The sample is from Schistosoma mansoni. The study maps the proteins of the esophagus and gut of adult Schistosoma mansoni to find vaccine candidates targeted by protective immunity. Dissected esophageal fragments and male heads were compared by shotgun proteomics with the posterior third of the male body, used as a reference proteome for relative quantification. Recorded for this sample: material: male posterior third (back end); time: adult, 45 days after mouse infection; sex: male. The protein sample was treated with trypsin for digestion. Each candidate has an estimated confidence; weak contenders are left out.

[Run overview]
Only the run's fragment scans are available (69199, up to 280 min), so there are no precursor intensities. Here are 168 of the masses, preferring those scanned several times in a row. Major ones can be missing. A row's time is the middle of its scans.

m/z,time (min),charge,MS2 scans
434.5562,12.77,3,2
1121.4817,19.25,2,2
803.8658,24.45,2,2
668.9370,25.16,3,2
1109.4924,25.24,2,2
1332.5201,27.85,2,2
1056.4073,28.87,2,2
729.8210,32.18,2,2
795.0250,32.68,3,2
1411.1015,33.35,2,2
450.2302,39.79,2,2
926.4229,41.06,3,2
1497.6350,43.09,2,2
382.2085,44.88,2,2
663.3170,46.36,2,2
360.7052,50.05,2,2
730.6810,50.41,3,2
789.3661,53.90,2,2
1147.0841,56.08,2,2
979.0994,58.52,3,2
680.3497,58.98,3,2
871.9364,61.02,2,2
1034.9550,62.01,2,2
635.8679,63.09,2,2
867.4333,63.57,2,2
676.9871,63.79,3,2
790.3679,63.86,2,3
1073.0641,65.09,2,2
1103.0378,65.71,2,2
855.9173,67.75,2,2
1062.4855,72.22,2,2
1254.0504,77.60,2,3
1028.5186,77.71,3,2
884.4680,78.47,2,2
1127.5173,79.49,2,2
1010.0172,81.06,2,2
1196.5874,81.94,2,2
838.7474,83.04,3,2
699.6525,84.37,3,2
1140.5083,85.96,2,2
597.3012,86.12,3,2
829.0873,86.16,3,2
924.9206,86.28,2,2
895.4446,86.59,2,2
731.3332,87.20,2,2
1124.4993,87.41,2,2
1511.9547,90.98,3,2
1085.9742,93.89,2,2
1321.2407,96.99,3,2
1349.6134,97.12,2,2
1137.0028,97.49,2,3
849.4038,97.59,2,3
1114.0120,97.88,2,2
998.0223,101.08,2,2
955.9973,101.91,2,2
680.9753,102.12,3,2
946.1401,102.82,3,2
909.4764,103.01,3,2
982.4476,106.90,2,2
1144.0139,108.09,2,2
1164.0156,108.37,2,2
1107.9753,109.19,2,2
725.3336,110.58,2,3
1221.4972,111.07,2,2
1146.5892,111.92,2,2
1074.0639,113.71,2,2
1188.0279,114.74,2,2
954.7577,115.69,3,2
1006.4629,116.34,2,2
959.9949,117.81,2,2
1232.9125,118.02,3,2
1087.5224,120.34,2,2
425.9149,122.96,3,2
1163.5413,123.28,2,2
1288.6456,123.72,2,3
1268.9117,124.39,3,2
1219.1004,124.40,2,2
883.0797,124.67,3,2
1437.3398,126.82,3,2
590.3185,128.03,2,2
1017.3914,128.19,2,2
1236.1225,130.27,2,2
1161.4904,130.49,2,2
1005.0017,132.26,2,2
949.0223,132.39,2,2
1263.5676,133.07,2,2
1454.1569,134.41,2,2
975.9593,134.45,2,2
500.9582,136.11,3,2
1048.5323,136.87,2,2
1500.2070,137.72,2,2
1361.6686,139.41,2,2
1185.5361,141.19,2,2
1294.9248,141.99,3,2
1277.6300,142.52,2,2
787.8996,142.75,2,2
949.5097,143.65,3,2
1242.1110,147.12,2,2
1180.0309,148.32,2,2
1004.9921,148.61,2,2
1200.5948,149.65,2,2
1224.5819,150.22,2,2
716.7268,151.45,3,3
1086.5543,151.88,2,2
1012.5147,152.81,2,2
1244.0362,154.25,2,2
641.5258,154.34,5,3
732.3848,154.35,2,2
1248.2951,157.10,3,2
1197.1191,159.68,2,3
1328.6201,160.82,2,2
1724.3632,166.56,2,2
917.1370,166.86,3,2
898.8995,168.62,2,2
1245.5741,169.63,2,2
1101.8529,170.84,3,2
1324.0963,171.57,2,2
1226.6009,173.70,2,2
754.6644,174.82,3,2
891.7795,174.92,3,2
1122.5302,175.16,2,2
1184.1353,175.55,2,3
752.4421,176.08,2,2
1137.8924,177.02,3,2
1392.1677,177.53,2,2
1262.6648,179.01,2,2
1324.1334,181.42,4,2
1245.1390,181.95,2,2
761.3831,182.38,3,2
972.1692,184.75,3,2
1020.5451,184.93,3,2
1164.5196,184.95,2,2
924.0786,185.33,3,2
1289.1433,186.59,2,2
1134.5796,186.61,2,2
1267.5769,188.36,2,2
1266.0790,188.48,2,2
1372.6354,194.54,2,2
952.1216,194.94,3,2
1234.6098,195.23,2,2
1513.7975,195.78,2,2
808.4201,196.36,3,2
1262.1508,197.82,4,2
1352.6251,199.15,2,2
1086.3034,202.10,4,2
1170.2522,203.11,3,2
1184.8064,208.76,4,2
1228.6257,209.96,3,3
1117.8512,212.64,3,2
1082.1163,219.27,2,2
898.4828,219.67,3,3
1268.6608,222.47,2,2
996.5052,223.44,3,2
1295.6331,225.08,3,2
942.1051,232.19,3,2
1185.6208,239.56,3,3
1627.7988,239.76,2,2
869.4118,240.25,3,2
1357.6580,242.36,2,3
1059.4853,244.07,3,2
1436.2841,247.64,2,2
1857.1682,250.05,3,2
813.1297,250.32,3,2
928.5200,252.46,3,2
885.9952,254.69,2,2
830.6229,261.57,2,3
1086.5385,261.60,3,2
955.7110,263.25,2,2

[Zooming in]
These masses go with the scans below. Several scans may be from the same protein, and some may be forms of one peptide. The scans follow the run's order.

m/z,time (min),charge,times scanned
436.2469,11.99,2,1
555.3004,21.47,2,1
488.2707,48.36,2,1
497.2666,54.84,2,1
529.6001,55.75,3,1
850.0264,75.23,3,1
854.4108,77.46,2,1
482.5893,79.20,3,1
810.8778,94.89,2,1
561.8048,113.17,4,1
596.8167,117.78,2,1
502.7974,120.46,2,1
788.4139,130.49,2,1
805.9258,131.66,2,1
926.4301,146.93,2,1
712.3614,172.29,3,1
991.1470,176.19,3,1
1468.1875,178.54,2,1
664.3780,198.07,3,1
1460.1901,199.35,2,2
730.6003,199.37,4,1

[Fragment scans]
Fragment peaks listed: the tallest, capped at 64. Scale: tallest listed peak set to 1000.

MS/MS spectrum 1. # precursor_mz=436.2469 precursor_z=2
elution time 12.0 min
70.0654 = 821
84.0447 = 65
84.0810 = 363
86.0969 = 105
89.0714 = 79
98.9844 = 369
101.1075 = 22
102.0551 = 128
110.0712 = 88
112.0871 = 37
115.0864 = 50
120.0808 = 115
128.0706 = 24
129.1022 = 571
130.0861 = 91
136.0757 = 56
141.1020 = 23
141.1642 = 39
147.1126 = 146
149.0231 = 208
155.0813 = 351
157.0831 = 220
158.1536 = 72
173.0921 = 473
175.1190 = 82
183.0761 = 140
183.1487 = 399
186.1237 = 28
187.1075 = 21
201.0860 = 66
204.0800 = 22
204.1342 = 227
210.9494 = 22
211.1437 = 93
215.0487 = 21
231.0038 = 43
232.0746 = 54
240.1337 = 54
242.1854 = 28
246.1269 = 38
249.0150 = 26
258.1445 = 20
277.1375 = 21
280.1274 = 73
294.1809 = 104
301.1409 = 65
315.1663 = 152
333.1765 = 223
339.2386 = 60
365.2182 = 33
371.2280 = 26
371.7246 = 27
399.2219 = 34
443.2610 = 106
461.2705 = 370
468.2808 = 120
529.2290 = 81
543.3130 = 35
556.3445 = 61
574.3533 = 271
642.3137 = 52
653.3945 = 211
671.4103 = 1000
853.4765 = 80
ID: EAPIKEGK
ID confidence: firm, 99%
From: Myosin regulatory light chain, putative (G4LUD9)
Assigned peaks: 70.0654 is P immonium, 84.0447 is E-H2O immonium, 84.0810 is K-NH3 immonium, 86.0969 is L/I immonium, 101.1075 is K immonium, 102.0551 is a1, 129.1022 is y1-H2O, 130.0861 is y1-NH3, 147.1126 is y1, 173.0921 is a2, 183.0761 is b2-H2O, 183.1487 is internal PI-CO, 186.1237 is y2-H2O, 187.1075 is y2-NH3, 201.0860 is b2, 204.1342 is y2, 211.1437 is internal PI, 240.1337 is internal KE-H2O, 242.1854 is internal IK, 258.1445 is internal KE, 280.1274 is b3-H2O, 315.1663 is y3-H2O, 333.1765 is y3, 339.2386 is internal PIK, 371.2280 is internal IKE, 371.7246 is y7^2, 443.2610 is y4-H2O, 461.2705 is y4, 468.2808 is internal PIKE, 556.3445 is y5-H2O, 574.3533 is y5, 653.3945 is y6-H2O, 671.4103 is y6

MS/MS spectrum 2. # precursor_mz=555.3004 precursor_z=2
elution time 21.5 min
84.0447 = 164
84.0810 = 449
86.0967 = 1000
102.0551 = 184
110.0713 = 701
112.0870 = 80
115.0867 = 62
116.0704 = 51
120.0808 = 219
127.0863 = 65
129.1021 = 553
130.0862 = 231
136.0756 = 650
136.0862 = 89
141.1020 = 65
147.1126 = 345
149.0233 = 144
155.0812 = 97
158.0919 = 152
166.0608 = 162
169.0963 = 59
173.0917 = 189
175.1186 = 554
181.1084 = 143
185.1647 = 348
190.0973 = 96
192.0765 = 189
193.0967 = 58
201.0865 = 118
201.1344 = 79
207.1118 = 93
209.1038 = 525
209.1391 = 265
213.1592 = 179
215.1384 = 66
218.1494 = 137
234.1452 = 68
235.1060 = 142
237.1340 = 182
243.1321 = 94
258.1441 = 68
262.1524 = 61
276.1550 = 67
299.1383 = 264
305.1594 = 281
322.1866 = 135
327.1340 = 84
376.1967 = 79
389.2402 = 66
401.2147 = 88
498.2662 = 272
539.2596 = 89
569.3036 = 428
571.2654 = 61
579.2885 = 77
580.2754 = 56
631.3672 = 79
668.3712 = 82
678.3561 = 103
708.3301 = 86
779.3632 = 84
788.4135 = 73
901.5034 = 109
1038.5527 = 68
ID: AHLEEQALAK
ID confidence: firm, 99%
From: Dolichyl-phosphate beta-glucosyltransferase (A0A3Q0KE65)
Assigned peaks: 84.0447 is E-H2O immonium, 84.0810 is K-NH3 immonium, 86.0967 is L/I immonium, 102.0551 is E immonium, 110.0713 is H immonium, 129.1021 is y1-H2O, 130.0862 is y1-NH3, 147.1126 is y1, 181.1084 is a2, 209.1038 is b2, 218.1494 is y2, 322.1866 is b3, 580.2754 is b5, 708.3301 is b6, 779.3632 is b7, 788.4135 is y7, 901.5034 is y8, 1038.5527 is y9

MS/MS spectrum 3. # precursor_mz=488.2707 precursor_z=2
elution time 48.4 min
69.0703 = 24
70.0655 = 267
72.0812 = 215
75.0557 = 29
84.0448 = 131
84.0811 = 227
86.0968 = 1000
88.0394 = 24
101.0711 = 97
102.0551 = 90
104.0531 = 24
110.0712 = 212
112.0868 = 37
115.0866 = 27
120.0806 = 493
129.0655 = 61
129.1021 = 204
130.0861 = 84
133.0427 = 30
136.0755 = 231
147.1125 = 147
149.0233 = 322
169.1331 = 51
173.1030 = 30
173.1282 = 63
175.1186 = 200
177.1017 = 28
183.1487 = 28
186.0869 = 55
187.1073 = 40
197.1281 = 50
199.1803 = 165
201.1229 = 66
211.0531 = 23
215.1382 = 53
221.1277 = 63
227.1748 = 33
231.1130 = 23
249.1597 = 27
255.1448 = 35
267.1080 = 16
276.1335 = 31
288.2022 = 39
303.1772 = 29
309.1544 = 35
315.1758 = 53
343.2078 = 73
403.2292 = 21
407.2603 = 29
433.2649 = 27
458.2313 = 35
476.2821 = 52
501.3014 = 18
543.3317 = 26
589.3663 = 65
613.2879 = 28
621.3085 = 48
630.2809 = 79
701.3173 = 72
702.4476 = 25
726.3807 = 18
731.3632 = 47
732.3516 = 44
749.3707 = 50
ID: LLQFNQGR
ID confidence: tentative, 50%
Alternative assignments: LIQFNGQR [speculative, 10%]
More than one peptide fits the precursor and some of the fragments.
Assigned peaks under the best match: 84.0448 is Q-NH3 immonium, 86.0968 is L/I immonium, 101.0711 is Q immonium, 112.0868 is R-NH3 immonium, 120.0806 is F immonium, 175.1186 is y1, 199.1803 is a2, 227.1748 is b2, 621.3085 is y5, 726.3807 is b6-H2O, 732.3516 is y6-NH3, 749.3707 is y6

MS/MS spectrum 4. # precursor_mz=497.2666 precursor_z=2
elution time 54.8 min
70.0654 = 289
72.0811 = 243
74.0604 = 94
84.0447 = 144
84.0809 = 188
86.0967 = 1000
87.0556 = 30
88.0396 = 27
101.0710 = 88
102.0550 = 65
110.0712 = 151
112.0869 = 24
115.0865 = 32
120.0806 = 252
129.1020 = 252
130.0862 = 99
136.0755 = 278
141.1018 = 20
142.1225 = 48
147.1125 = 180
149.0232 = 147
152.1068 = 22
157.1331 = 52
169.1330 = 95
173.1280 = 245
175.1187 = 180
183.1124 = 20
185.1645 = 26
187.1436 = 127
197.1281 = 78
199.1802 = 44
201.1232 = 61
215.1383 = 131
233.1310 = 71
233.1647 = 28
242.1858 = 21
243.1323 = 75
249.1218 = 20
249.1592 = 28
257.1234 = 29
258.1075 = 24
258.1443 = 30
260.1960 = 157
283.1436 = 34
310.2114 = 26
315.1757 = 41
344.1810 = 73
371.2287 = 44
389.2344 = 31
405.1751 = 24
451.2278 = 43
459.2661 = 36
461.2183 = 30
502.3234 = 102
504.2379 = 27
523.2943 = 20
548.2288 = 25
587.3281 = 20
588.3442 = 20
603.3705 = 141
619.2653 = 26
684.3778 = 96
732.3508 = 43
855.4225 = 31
ID: TVQEFLEK
ID confidence: tentative, 45%
Alternative assignments: AESFGIELK [speculative, 10%]
More than one peptide fits the precursor and some of the fragments.
From: PDZ domain-containing protein (A0A3Q0KKX8), if the peptide is right
Assigned peaks under the best match: 72.0811 is V immonium, 74.0604 is a1, 84.0447 is E-H2O immonium, 84.0809 is K-NH3 immonium, 86.0967 is L/I immonium, 101.0710 is Q immonium, 102.0550 is E immonium, 120.0806 is F immonium, 129.1020 is y1-H2O, 130.0862 is y1-NH3, 147.1125 is y1, 173.1280 is a2, 183.1124 is b2-H2O, 201.1232 is b2, 258.1443 is y2-H2O, 371.2287 is y3-H2O, 389.2344 is y3, 405.1751 is internal QEF

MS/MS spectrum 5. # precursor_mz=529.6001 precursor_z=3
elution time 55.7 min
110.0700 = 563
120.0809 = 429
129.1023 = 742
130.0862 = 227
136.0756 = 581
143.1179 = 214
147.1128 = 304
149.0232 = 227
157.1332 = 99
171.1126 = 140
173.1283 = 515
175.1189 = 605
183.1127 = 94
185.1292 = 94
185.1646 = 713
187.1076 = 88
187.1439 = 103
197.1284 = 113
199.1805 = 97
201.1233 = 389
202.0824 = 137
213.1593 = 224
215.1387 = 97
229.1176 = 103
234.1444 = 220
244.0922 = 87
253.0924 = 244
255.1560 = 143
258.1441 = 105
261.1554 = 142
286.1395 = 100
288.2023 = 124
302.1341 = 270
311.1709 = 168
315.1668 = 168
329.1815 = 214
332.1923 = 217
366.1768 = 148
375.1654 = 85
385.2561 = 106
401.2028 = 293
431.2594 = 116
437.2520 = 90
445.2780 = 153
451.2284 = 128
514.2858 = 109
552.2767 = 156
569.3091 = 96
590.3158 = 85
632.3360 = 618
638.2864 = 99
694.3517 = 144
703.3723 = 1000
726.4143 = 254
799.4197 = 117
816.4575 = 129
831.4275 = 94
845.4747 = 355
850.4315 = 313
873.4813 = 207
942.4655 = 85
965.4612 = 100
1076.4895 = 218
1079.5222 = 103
ID: VANSLHDPYNLESK
ID confidence: good, 90%
From: PDZ domain-containing protein (A0A3Q0KKX8)
Assigned peaks: 110.0700 is H immonium, 129.1023 is y1-H2O, 130.0862 is y1-NH3, 136.0756 is Y immonium, 143.1179 is a2, 147.1128 is y1, 171.1126 is b2, 234.1444 is y2, 590.3158 is y5, 850.4315 is y7, 965.4612 is y8

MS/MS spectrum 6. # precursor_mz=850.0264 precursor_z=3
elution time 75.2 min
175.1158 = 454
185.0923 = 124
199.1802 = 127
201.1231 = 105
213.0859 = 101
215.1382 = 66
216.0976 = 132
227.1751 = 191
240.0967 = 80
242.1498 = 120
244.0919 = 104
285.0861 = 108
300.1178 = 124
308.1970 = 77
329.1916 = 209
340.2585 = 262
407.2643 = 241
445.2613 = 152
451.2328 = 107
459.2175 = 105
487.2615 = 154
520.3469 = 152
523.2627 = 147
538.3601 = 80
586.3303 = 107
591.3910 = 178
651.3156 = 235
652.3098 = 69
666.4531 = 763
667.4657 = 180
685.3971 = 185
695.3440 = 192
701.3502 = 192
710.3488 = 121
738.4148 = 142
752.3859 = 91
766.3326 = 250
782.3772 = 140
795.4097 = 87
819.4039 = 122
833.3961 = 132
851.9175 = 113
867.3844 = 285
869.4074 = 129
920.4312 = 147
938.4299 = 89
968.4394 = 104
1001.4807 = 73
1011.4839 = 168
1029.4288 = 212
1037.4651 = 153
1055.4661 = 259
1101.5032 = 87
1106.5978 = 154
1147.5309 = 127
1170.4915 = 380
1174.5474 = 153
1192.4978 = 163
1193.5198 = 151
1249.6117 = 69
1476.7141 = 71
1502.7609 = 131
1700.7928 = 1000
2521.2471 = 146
ID: SGAGLHTASSC(+57.02)YWDSTTDGSC(+57.02)TVK
ID confidence: firm, 99%
From: T-complex-associated-testis-expressed 1-related (G4VSR3)
Assigned peaks: 216.0976 is b3, 242.1498 is internal AGL, 523.2627 is b6, 651.3156 is y6, 695.3440 is b8, 766.3326 is y7, 782.3772 is b9, 867.3844 is y8, 869.4074 is b10, 968.4394 is y9, 1029.4288 is b11, 1037.4651 is y10-H2O, 1055.4661 is y10, 1170.4915 is y11, 1192.4978 is b12, 1193.5198 is y22-H2O^2

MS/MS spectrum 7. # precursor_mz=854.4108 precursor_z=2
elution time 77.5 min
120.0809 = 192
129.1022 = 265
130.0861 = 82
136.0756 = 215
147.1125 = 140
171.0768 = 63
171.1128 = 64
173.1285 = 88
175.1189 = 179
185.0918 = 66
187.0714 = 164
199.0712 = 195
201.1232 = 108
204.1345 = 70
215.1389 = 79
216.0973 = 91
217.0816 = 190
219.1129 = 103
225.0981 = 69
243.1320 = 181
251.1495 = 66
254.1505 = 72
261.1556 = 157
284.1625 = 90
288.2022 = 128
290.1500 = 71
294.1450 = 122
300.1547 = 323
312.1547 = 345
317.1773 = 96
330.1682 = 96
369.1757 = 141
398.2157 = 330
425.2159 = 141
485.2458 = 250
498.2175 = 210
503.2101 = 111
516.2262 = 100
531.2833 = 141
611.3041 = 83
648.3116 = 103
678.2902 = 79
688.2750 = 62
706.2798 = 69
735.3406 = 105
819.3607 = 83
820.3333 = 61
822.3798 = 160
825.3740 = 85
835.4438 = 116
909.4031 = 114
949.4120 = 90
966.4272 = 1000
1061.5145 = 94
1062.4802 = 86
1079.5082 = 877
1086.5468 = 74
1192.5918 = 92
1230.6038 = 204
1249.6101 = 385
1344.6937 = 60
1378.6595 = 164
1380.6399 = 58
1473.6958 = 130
ID: ESIEGIIGSSSYSHNK
ID confidence: firm, 99%
From: T-complex-associated-testis-expressed 1-related (G4VSR3)
Assigned peaks: 129.1022 is y1-H2O, 130.0861 is y1-NH3, 136.0756 is Y immonium, 147.1125 is y1, 171.1128 is internal GI, 173.1285 is internal SI-CO, 187.0714 is internal EG, 199.0712 is b2-H2O, 201.1232 is internal SI, 215.1389 is internal IE-CO, 217.0816 is b2, 225.0981 is internal SH, 243.1320 is internal IE, 261.1556 is y2, 300.1547 is internal IEG, 312.1547 is b3-H2O, 330.1682 is b3, 398.2157 is y3, 485.2458 is y4, 498.2175 is b5-H2O, 516.2262 is b5, 611.3041 is b6-H2O, 648.3116 is y5, 735.3406 is y6, 822.3798 is y7, 909.4031 is y8, 966.4272 is y9, 1062.4802 is y10-NH3, 1079.5082 is y10, 1192.5918 is y11, 1249.6101 is y12, 1378.6595 is y13

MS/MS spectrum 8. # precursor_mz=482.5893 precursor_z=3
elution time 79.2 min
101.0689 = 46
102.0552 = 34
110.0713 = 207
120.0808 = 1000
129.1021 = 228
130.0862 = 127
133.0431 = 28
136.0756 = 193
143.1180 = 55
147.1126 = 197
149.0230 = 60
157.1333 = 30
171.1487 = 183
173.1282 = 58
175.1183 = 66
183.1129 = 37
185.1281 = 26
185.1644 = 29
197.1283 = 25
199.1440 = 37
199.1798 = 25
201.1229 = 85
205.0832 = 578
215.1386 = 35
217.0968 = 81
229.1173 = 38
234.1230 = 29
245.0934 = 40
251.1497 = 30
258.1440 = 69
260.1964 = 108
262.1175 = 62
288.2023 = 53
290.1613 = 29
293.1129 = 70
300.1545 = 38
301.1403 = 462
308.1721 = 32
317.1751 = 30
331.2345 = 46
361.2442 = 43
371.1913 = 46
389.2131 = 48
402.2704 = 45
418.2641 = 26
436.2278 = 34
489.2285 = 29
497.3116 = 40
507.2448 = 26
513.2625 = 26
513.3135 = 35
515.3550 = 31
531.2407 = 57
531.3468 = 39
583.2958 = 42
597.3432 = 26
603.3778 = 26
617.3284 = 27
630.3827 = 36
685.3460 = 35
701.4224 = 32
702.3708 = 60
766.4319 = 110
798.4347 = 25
ID: FGIHQFVEVNQK
ID confidence: good, 90%
From: C2 NT-type domain-containing protein (G4VLA4)
Assigned peaks: 102.0552 is E immonium, 110.0713 is H immonium, 120.0808 is F immonium, 129.1021 is y1-H2O, 130.0862 is y1-NH3, 147.1126 is y1, 258.1440 is y2-NH3, 308.1721 is internal GIH, 389.2131 is y3, 436.2278 is internal GIHQ, 583.2958 is b5, 617.3284 is y5

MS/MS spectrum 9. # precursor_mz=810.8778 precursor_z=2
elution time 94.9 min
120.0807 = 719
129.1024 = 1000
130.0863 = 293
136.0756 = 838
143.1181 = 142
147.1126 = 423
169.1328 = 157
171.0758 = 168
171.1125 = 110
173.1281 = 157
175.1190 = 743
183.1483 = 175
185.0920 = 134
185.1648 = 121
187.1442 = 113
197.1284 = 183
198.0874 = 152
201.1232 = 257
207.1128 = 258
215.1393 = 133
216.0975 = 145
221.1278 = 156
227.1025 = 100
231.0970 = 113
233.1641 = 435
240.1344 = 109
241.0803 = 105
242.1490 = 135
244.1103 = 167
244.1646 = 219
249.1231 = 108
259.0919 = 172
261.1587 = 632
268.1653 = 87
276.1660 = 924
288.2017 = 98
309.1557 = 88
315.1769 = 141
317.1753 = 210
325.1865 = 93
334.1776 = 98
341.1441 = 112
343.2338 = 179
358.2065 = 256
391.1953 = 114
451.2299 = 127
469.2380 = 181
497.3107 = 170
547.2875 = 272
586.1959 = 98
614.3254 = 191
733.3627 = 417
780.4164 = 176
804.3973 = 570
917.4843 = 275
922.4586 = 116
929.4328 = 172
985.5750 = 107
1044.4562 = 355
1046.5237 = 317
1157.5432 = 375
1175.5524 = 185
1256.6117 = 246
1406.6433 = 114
ID: QSTEEELAWGVDTR
ID confidence: firm, 99%
From: C2 NT-type domain-containing protein (G4VLA4)
Assigned peaks: 175.1190 is y1, 198.0874 is b2-H2O, 216.0975 is b2, 276.1660 is y2, 391.1953 is y3, 547.2875 is y5, 733.3627 is y6, 804.3973 is y7, 917.4843 is y8, 1046.5237 is y9

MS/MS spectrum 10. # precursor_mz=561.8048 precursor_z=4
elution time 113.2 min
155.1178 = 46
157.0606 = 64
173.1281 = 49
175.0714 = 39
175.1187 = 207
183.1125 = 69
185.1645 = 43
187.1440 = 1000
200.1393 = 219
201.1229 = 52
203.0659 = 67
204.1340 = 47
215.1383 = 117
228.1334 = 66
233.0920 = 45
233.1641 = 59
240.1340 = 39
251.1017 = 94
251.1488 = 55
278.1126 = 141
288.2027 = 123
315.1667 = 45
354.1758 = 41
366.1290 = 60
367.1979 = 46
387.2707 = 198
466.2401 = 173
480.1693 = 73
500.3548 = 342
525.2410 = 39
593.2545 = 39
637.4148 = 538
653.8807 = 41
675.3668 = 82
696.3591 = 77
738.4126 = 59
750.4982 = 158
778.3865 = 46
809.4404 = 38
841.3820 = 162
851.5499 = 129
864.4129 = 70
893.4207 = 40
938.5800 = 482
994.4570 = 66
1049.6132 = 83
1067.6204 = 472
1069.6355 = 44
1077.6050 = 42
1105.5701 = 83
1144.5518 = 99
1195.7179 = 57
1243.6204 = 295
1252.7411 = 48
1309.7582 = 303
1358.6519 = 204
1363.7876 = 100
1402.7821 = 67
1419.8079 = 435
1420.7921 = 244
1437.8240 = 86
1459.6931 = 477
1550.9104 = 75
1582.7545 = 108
ID: unknown

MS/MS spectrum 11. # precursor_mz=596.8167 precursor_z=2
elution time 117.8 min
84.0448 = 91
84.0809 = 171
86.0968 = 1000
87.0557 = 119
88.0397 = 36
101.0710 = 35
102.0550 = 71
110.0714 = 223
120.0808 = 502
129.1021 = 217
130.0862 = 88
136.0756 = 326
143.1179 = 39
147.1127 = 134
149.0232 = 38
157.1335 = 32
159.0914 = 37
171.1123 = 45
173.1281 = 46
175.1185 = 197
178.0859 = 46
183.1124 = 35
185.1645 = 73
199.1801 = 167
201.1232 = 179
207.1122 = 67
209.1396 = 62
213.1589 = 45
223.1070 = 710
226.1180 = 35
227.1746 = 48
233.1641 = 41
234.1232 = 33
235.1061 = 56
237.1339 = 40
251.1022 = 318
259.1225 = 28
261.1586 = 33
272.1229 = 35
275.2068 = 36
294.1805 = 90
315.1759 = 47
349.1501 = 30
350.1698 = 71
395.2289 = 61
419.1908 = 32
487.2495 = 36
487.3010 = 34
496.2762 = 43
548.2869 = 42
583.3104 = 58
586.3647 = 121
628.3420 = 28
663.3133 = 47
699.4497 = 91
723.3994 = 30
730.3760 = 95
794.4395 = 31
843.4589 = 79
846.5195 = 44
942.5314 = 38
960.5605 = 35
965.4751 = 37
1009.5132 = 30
ID: SYVLFSTTFK
ID confidence: firm, 99%
From: C2 NT-type domain-containing protein (G4VLA4)
Assigned peaks: 84.0809 is K-NH3 immonium, 86.0968 is L/I immonium, 120.0808 is F immonium, 129.1021 is y1-H2O, 130.0862 is y1-NH3, 136.0756 is Y immonium, 147.1127 is y1, 185.1645 is internal VL-CO, 207.1122 is internal FS-CO, 213.1589 is internal VL, 223.1070 is a2, 233.1641 is internal LF-CO, 235.1061 is internal FS, 251.1022 is b2, 261.1586 is internal LF, 294.1805 is y2, 350.1698 is b3, 395.2289 is y3, 496.2762 is y4, 583.3104 is y5, 730.3760 is y6, 843.4589 is y7, 942.5314 is y8

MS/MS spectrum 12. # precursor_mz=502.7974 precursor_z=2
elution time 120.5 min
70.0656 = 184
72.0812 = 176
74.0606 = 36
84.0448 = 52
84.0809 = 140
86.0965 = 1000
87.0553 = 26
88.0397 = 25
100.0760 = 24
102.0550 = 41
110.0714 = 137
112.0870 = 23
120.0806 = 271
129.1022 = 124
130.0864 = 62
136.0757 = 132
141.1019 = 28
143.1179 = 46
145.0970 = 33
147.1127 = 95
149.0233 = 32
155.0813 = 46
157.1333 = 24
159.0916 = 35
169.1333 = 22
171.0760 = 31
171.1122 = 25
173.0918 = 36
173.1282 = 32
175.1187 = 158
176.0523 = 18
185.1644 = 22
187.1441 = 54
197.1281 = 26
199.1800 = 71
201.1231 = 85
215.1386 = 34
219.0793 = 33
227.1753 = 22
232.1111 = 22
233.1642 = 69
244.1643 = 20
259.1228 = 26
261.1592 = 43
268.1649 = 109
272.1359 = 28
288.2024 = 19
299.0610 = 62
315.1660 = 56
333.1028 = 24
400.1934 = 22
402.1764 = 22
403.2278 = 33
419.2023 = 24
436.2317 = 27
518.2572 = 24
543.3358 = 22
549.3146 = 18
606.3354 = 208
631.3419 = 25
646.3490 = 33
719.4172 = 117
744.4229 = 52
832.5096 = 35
ID: ATLLGIFNR
ID confidence: firm, 99%
From: Apoptosis inhibitor, putative (G4LV39)
Assigned peaks: 74.0606 is T immonium, 86.0965 is L/I immonium, 87.0553 is N immonium, 112.0870 is R-NH3 immonium, 120.0806 is F immonium, 143.1179 is internal LG-CO, 145.0970 is a2, 155.0813 is b2-H2O, 171.1122 is internal LG, 173.0918 is b2, 175.1187 is y1, 187.1441 is internal TL-CO, 197.1281 is internal TL-H2O, 199.1800 is internal LL-CO, 215.1386 is internal TL, 227.1753 is internal LL, 233.1642 is internal IF-CO, 261.1592 is internal IF, 268.1649 is b3-H2O, 272.1359 is y2-NH3, 419.2023 is y3-NH3, 436.2317 is y3, 549.3146 is y4, 606.3354 is y5, 719.4172 is y6, 832.5096 is y7

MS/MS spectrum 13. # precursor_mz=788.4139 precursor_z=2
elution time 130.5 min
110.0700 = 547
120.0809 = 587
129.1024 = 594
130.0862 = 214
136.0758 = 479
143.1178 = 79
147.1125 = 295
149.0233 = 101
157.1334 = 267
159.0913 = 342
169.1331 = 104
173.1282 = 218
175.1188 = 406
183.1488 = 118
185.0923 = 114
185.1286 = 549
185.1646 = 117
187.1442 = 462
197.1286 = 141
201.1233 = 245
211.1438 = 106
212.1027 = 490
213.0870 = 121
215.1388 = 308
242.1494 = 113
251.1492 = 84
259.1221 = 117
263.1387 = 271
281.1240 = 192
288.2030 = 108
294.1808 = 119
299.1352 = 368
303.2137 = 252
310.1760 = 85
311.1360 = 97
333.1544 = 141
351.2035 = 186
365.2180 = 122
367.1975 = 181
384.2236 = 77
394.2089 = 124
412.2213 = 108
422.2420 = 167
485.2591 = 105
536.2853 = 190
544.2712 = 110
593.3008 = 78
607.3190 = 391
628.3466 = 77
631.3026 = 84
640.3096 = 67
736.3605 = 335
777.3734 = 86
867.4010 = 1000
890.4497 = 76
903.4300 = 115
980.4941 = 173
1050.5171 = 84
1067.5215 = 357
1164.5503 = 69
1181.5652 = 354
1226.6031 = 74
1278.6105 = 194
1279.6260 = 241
ID: LALPNSIMEANAGFK
ID confidence: firm, 99%
From: C2 NT-type domain-containing protein (G4VLA4)
Assigned peaks: 120.0809 is F immonium, 129.1024 is y1-H2O, 130.0862 is y1-NH3, 147.1125 is y1, 157.1334 is a2, 185.1286 is b2, 281.1240 is internal PNS-H2O, 294.1808 is y2, 299.1352 is internal PNS, 351.2035 is y3, 412.2213 is internal LPNS, 422.2420 is y4, 536.2853 is y5, 607.3190 is y6, 631.3026 is y12-NH3^2, 736.3605 is y7, 867.4010 is y8, 980.4941 is y9, 1067.5215 is y10, 1164.5503 is y11-NH3, 1181.5652 is y11, 1278.6105 is y12

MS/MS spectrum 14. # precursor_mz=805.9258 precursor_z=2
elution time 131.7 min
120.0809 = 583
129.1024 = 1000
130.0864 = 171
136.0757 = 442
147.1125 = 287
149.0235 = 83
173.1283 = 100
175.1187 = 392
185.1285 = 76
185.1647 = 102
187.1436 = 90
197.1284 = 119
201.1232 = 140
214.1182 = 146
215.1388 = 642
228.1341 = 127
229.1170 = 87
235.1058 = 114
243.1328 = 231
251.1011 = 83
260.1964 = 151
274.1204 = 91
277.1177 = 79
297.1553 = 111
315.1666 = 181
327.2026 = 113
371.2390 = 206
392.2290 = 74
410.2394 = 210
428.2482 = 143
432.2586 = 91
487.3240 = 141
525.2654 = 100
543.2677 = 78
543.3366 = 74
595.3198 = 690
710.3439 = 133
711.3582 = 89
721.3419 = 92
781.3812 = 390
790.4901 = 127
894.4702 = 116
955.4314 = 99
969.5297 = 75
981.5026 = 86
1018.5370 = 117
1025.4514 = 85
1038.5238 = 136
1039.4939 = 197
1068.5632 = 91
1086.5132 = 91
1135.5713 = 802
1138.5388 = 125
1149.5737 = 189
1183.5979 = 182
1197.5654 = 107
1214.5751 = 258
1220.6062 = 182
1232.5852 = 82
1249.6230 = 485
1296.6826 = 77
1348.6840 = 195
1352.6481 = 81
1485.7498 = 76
ID: EGKLDYDGFVNLIK
ID confidence: firm, 99%
From: Myosin regulatory light chain, putative (G4LUD9)
Assigned peaks: 120.0809 is F immonium, 129.1024 is y1-H2O, 130.0864 is y1-NH3, 136.0757 is Y immonium, 147.1125 is y1, 260.1964 is y2, 297.1553 is b3-H2O, 315.1666 is b3, 327.2026 is internal VNL, 410.2394 is b4-H2O, 428.2482 is b4, 487.3240 is y4, 525.2654 is b5-H2O, 543.2677 is b5, 790.4901 is y7, 1025.4514 is b9, 1068.5632 is y9, 1183.5979 is y10, 1296.6826 is y11

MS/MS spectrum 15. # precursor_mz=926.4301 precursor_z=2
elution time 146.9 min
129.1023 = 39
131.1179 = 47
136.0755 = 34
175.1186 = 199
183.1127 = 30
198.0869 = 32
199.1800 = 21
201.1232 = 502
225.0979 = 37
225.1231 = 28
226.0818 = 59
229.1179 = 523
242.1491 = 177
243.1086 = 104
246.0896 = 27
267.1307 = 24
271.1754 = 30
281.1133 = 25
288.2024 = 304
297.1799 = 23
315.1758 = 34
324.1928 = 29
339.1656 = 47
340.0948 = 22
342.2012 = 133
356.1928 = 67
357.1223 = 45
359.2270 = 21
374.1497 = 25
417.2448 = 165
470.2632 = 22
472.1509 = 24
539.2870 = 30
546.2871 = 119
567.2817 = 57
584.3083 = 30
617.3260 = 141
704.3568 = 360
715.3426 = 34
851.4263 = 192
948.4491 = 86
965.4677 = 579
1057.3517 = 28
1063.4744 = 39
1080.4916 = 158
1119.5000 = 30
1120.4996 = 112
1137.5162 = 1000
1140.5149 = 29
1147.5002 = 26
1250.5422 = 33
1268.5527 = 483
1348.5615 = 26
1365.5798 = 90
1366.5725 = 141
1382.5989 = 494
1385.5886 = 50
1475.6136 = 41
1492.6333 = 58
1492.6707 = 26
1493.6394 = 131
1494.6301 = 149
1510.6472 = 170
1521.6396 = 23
ID: DLLQNMGDNFSAEEIR
ID confidence: firm, 99%
From: Myosin regulatory light chain, putative (G4LUD9)
Assigned peaks: 175.1186 is y1, 201.1232 is a2, 229.1179 is b2, 242.1491 is internal LQ, 243.1086 is internal QN, 246.0896 is internal NM, 271.1754 is y2-NH3, 288.2024 is y2, 324.1928 is b3-H2O, 342.2012 is b3, 356.1928 is internal LQN, 374.1497 is internal QNM, 417.2448 is y3, 470.2632 is b4, 546.2871 is y4, 567.2817 is b5-NH3, 584.3083 is b5, 617.3260 is y5, 704.3568 is y6, 715.3426 is b6, 851.4263 is y7, 948.4491 is y8-NH3, 965.4677 is y8, 1063.4744 is y9-NH3, 1080.4916 is y9, 1119.5000 is y10-H2O, 1137.5162 is y10, 1250.5422 is y11-H2O, 1268.5527 is y11, 1365.5798 is y12-NH3, 1366.5725 is y12-NH3 iso1, 1382.5989 is y12, 1492.6333 is y13-H2O, 1493.6394 is y13-NH3, 1494.6301 is y13-NH3 iso1, 1510.6472 is y13

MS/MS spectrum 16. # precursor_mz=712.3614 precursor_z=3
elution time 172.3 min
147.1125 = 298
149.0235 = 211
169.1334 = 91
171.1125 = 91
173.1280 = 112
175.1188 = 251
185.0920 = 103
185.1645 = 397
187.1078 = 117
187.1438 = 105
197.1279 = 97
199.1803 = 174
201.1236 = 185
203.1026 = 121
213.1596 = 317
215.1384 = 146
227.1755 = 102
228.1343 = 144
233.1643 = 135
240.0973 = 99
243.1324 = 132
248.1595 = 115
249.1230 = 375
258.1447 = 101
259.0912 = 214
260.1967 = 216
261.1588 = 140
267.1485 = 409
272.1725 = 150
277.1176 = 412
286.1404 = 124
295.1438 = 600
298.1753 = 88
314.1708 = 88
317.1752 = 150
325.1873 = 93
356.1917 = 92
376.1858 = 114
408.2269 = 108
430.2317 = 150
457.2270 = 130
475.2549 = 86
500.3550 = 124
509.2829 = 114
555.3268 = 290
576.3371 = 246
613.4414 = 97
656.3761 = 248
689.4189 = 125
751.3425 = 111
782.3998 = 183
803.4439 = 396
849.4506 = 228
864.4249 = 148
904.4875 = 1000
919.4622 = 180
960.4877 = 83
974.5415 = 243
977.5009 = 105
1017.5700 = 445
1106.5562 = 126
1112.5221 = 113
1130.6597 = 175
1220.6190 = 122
ID: VQQWTSSVIEQC(+57.02)LSQLTK
ID confidence: good, 90%
From: T-complex-associated-testis-expressed 1-related (G4VSR3)
Assigned peaks: 147.1125 is y1, 228.1343 is b2, 248.1595 is y2, 356.1917 is b3, 576.3371 is y5, 689.4189 is y6, 849.4506 is y7, 960.4877 is y8-NH3, 977.5009 is y8, 1106.5562 is y9

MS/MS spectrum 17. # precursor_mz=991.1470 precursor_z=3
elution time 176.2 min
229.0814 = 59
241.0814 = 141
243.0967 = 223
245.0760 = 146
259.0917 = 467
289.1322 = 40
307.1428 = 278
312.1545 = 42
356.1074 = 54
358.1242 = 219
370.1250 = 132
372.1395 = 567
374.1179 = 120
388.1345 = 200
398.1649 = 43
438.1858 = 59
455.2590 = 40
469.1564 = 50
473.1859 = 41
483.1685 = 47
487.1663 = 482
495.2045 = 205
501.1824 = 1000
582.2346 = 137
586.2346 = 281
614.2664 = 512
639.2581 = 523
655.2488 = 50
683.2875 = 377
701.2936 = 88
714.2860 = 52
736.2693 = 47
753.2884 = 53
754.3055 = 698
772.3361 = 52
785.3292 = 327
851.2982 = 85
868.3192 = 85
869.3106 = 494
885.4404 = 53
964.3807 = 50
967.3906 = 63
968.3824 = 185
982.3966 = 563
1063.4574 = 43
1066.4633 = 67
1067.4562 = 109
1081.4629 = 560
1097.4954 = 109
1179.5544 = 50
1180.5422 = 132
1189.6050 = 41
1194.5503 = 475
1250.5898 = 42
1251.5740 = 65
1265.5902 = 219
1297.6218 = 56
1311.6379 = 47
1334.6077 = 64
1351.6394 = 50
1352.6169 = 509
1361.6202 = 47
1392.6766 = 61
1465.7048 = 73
ID: no peptide assigned

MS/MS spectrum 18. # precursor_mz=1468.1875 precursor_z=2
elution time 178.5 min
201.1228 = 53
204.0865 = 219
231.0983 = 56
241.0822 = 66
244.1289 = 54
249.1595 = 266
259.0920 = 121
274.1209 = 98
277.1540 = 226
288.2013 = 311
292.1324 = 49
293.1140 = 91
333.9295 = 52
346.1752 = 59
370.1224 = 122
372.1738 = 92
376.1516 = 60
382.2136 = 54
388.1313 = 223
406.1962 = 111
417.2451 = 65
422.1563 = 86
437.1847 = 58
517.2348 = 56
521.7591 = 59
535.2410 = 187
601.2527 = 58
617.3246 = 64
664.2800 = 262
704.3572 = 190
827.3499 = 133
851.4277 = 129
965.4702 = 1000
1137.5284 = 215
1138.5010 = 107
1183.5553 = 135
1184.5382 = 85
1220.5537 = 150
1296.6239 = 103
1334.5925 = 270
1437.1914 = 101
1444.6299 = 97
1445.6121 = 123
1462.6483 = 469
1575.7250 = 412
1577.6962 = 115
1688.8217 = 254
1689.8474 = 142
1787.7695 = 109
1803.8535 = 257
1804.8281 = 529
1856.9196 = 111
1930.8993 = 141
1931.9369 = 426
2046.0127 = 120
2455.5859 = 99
Against scan 15, this peptide measures about 1083.51 Da heavier. Recurring here: scan 15's y2, y3, y5, y6, y7, y8 and y10.
ID: YLEEEYIKDLLQNM(+15.99)GDNFSAEEIR
ID confidence: firm, 99%
From: Myosin regulatory light chain, putative (G4LUD9)
Assigned peaks: 249.1595 is a2, 277.1540 is b2, 288.2013 is y2, 372.1738 is internal LEE, 406.1962 is b3, 417.2451 is y3, 422.1563 is internal EEY, 517.2348 is b4-H2O, 535.2410 is b4, 617.3246 is y5, 664.2800 is b5, 704.3572 is y6, 827.3499 is b6, 851.4277 is y7, 965.4702 is y8, 1137.5284 is y10, 1183.5553 is b9, 1220.5537 is y11-CH4SO, 1296.6239 is b10, 1334.5925 is y12-CH4SO, 1462.6483 is y13-CH4SO, 1688.8217 is y15-CH4SO, 1803.8535 is y16-CH4SO, 1931.9369 is y17-CH4SO

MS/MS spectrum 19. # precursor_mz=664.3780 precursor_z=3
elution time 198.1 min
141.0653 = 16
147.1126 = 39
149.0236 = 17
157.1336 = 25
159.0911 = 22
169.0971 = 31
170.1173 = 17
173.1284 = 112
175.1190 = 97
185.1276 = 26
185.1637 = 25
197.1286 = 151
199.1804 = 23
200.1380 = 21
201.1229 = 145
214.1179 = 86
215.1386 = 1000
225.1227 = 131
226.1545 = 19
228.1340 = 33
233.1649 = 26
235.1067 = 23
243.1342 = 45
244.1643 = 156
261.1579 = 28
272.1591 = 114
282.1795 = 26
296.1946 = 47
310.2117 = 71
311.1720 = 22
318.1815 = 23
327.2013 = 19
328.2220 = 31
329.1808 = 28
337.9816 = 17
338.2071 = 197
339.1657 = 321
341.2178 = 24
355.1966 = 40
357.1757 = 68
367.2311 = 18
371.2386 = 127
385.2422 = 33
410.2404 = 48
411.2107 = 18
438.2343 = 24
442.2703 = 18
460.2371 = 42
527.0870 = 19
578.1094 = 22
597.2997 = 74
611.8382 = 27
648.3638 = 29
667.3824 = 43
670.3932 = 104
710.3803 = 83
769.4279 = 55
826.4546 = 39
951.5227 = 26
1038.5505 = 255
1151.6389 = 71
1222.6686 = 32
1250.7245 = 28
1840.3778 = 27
ID: ELNVISLALSQLLHSEPK
ID confidence: firm, 99%
From: Apoptosis inhibitor, putative (G4LV39)
Assigned peaks: 147.1126 is y1, 157.1336 is internal LA-CO, 173.1284 is internal IS-CO, 185.1276 is internal LA, 200.1380 is internal LN-CO, 201.1229 is internal IS, 214.1179 is internal NV, 215.1386 is a2, 225.1227 is b2-H2O, 226.1545 is y2-H2O, 228.1340 is internal LN, 243.1342 is b2, 244.1643 is y2, 272.1591 is internal SLA, 327.2013 is internal LNV, 329.1808 is a3, 339.1657 is b3-H2O, 355.1966 is y3-H2O, 357.1757 is b3, 385.2422 is internal ISLA, 438.2343 is b4-H2O, 460.2371 is y4, 597.2997 is y5, 611.8382 is y11^2, 710.3803 is y6, 951.5227 is y8, 1038.5505 is y9, 1151.6389 is y10, 1222.6686 is y11

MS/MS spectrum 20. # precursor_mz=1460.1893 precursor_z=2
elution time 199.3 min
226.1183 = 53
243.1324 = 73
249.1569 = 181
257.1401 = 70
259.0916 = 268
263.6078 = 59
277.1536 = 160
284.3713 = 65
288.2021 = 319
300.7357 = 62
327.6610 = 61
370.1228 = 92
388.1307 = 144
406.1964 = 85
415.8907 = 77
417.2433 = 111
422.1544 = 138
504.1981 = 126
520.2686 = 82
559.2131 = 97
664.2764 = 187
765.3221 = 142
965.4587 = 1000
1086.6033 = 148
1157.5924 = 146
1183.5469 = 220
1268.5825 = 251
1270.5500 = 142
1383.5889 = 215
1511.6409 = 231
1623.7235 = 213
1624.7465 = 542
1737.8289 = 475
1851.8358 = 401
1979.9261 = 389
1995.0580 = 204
Compared with scan 18, the neutral mass is about 16.00 Da lighter. Shared peaks include scan 18's b2, b3, b5, b9, y2, y3 and y8.
ID: YLEEEYIKDLLQNMGDNFSAEEIR
ID confidence: good, 90%
From: Myosin regulatory light chain, putative (G4LUD9)
Assigned peaks: 243.1324 is internal LE, 249.1569 is a2, 259.0916 is internal EE, 277.1536 is b2, 288.2021 is y2, 370.1228 is internal EEE-H2O, 388.1307 is internal EEE, 406.1964 is b3, 417.2433 is y3, 422.1544 is internal EEY, 664.2764 is b5, 965.4587 is y8, 1183.5469 is b9, 1623.7235 is y14, 1851.8358 is y16, 1979.9261 is y17

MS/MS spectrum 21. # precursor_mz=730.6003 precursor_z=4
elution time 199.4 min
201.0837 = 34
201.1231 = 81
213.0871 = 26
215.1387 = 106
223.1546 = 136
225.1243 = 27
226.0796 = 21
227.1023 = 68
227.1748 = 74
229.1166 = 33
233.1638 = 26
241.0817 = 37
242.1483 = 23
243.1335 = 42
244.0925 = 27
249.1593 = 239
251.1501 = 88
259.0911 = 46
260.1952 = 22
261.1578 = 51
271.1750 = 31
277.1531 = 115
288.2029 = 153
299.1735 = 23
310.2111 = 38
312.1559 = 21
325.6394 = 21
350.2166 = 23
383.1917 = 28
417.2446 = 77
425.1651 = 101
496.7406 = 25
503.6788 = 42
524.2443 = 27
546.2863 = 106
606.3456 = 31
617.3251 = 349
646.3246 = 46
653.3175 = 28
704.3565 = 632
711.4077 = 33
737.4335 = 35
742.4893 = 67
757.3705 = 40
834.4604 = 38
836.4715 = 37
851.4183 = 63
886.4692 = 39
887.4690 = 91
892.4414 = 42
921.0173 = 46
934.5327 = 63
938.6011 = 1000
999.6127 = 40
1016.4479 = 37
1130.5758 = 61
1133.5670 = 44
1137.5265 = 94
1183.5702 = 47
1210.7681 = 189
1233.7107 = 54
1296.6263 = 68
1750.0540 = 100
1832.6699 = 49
The same neutral mass as scan 20, at another charge and at about the same time. Shared peaks include that scan's b2, b9, y2 and y3.
ID: YLEEEYIKDLLQNMGDNFSAEEIR
ID confidence: good, 90%
From: Myosin regulatory light chain, putative (G4LUD9)
Assigned peaks: 249.1593 is a2, 271.1750 is y2-NH3, 277.1531 is b2, 288.2029 is y2, 417.2446 is y3, 546.2863 is y4, 617.3251 is y5, 704.3565 is y6, 851.4183 is y7, 1137.5265 is y10, 1183.5702 is b9, 1296.6263 is b10

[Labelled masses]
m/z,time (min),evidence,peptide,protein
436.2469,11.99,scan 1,EAPIKEGK,"Myosin regulatory light chain, putative (G4LUD9)"
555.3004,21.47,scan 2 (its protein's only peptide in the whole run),AHLEEQALAK,Dolichyl-phosphate beta-glucosyltransferase (A0A3Q0KE65) (rests on one peptide)
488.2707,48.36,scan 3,LLQFNQGR (only a guess),-
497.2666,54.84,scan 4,TVQEFLEK (only a guess),"PDZ domain-containing protein (A0A3Q0KKX8), if the peptide is right"
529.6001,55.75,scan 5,VANSLHDPYNLESK,PDZ domain-containing protein (A0A3Q0KKX8)
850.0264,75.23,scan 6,SGAGLHTASSC(+57.02)YWDSTTDGSC(+57.02)TVK,T-complex-associated-testis-expressed 1-related (G4VSR3)
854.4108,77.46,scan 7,ESIEGIIGSSSYSHNK,T-complex-associated-testis-expressed 1-related (G4VSR3)
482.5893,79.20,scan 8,FGIHQFVEVNQK,C2 NT-type domain-containing protein (G4VLA4)
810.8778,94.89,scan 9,QSTEEELAWGVDTR,C2 NT-type domain-containing protein (G4VLA4)
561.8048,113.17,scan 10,unlabelled,-
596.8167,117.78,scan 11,SYVLFSTTFK,C2 NT-type domain-containing protein (G4VLA4)
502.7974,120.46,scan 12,ATLLGIFNR,"Apoptosis inhibitor, putative (G4LV39)"
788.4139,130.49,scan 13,LALPNSIMEANAGFK,C2 NT-type domain-containing protein (G4VLA4)
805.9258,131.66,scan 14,EGKLDYDGFVNLIK,"Myosin regulatory light chain, putative (G4LUD9)"
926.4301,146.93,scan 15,DLLQNMGDNFSAEEIR,"Myosin regulatory light chain, putative (G4LUD9)"
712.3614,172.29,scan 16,VQQWTSSVIEQC(+57.02)LSQLTK,T-complex-associated-testis-expressed 1-related (G4VSR3)
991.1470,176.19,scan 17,unlabelled,-
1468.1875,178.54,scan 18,YLEEEYIKDLLQNM(+15.99)GDNFSAEEIR,"Myosin regulatory light chain, putative (G4LUD9)"
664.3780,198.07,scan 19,ELNVISLALSQLLHSEPK,"Apoptosis inhibitor, putative (G4LV39)"
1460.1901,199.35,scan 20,YLEEEYIKDLLQNMGDNFSAEEIR,"Myosin regulatory light chain, putative (G4LUD9)"
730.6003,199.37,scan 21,YLEEEYIKDLLQNMGDNFSAEEIR,"Myosin regulatory light chain, putative (G4LUD9)"

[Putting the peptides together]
- Scans 1, 14, 15, 18, 20 and 21: 4 peptides of Myosin regulatory light chain, putative (G4LUD9). These scans cover residues 148-171 and 176-194 of its 200 residues.
- Scans 6, 7 and 16: 3 peptides of T-complex-associated-testis-expressed 1-related (G4VSR3). These scans cover residues 23-56 and 73-96 of its 113 residues.
- Scans 8, 9, 11 and 13: 4 peptides of C2 NT-type domain-containing protein (G4VLA4). These scans cover residues 78-87, 126-140, 151-164 and 268-279 of its 281 residues.
- Scans 12 and 19: 2 peptides of Apoptosis inhibitor, putative (G4LV39). These scans cover residues 117-143 of its 539 residues.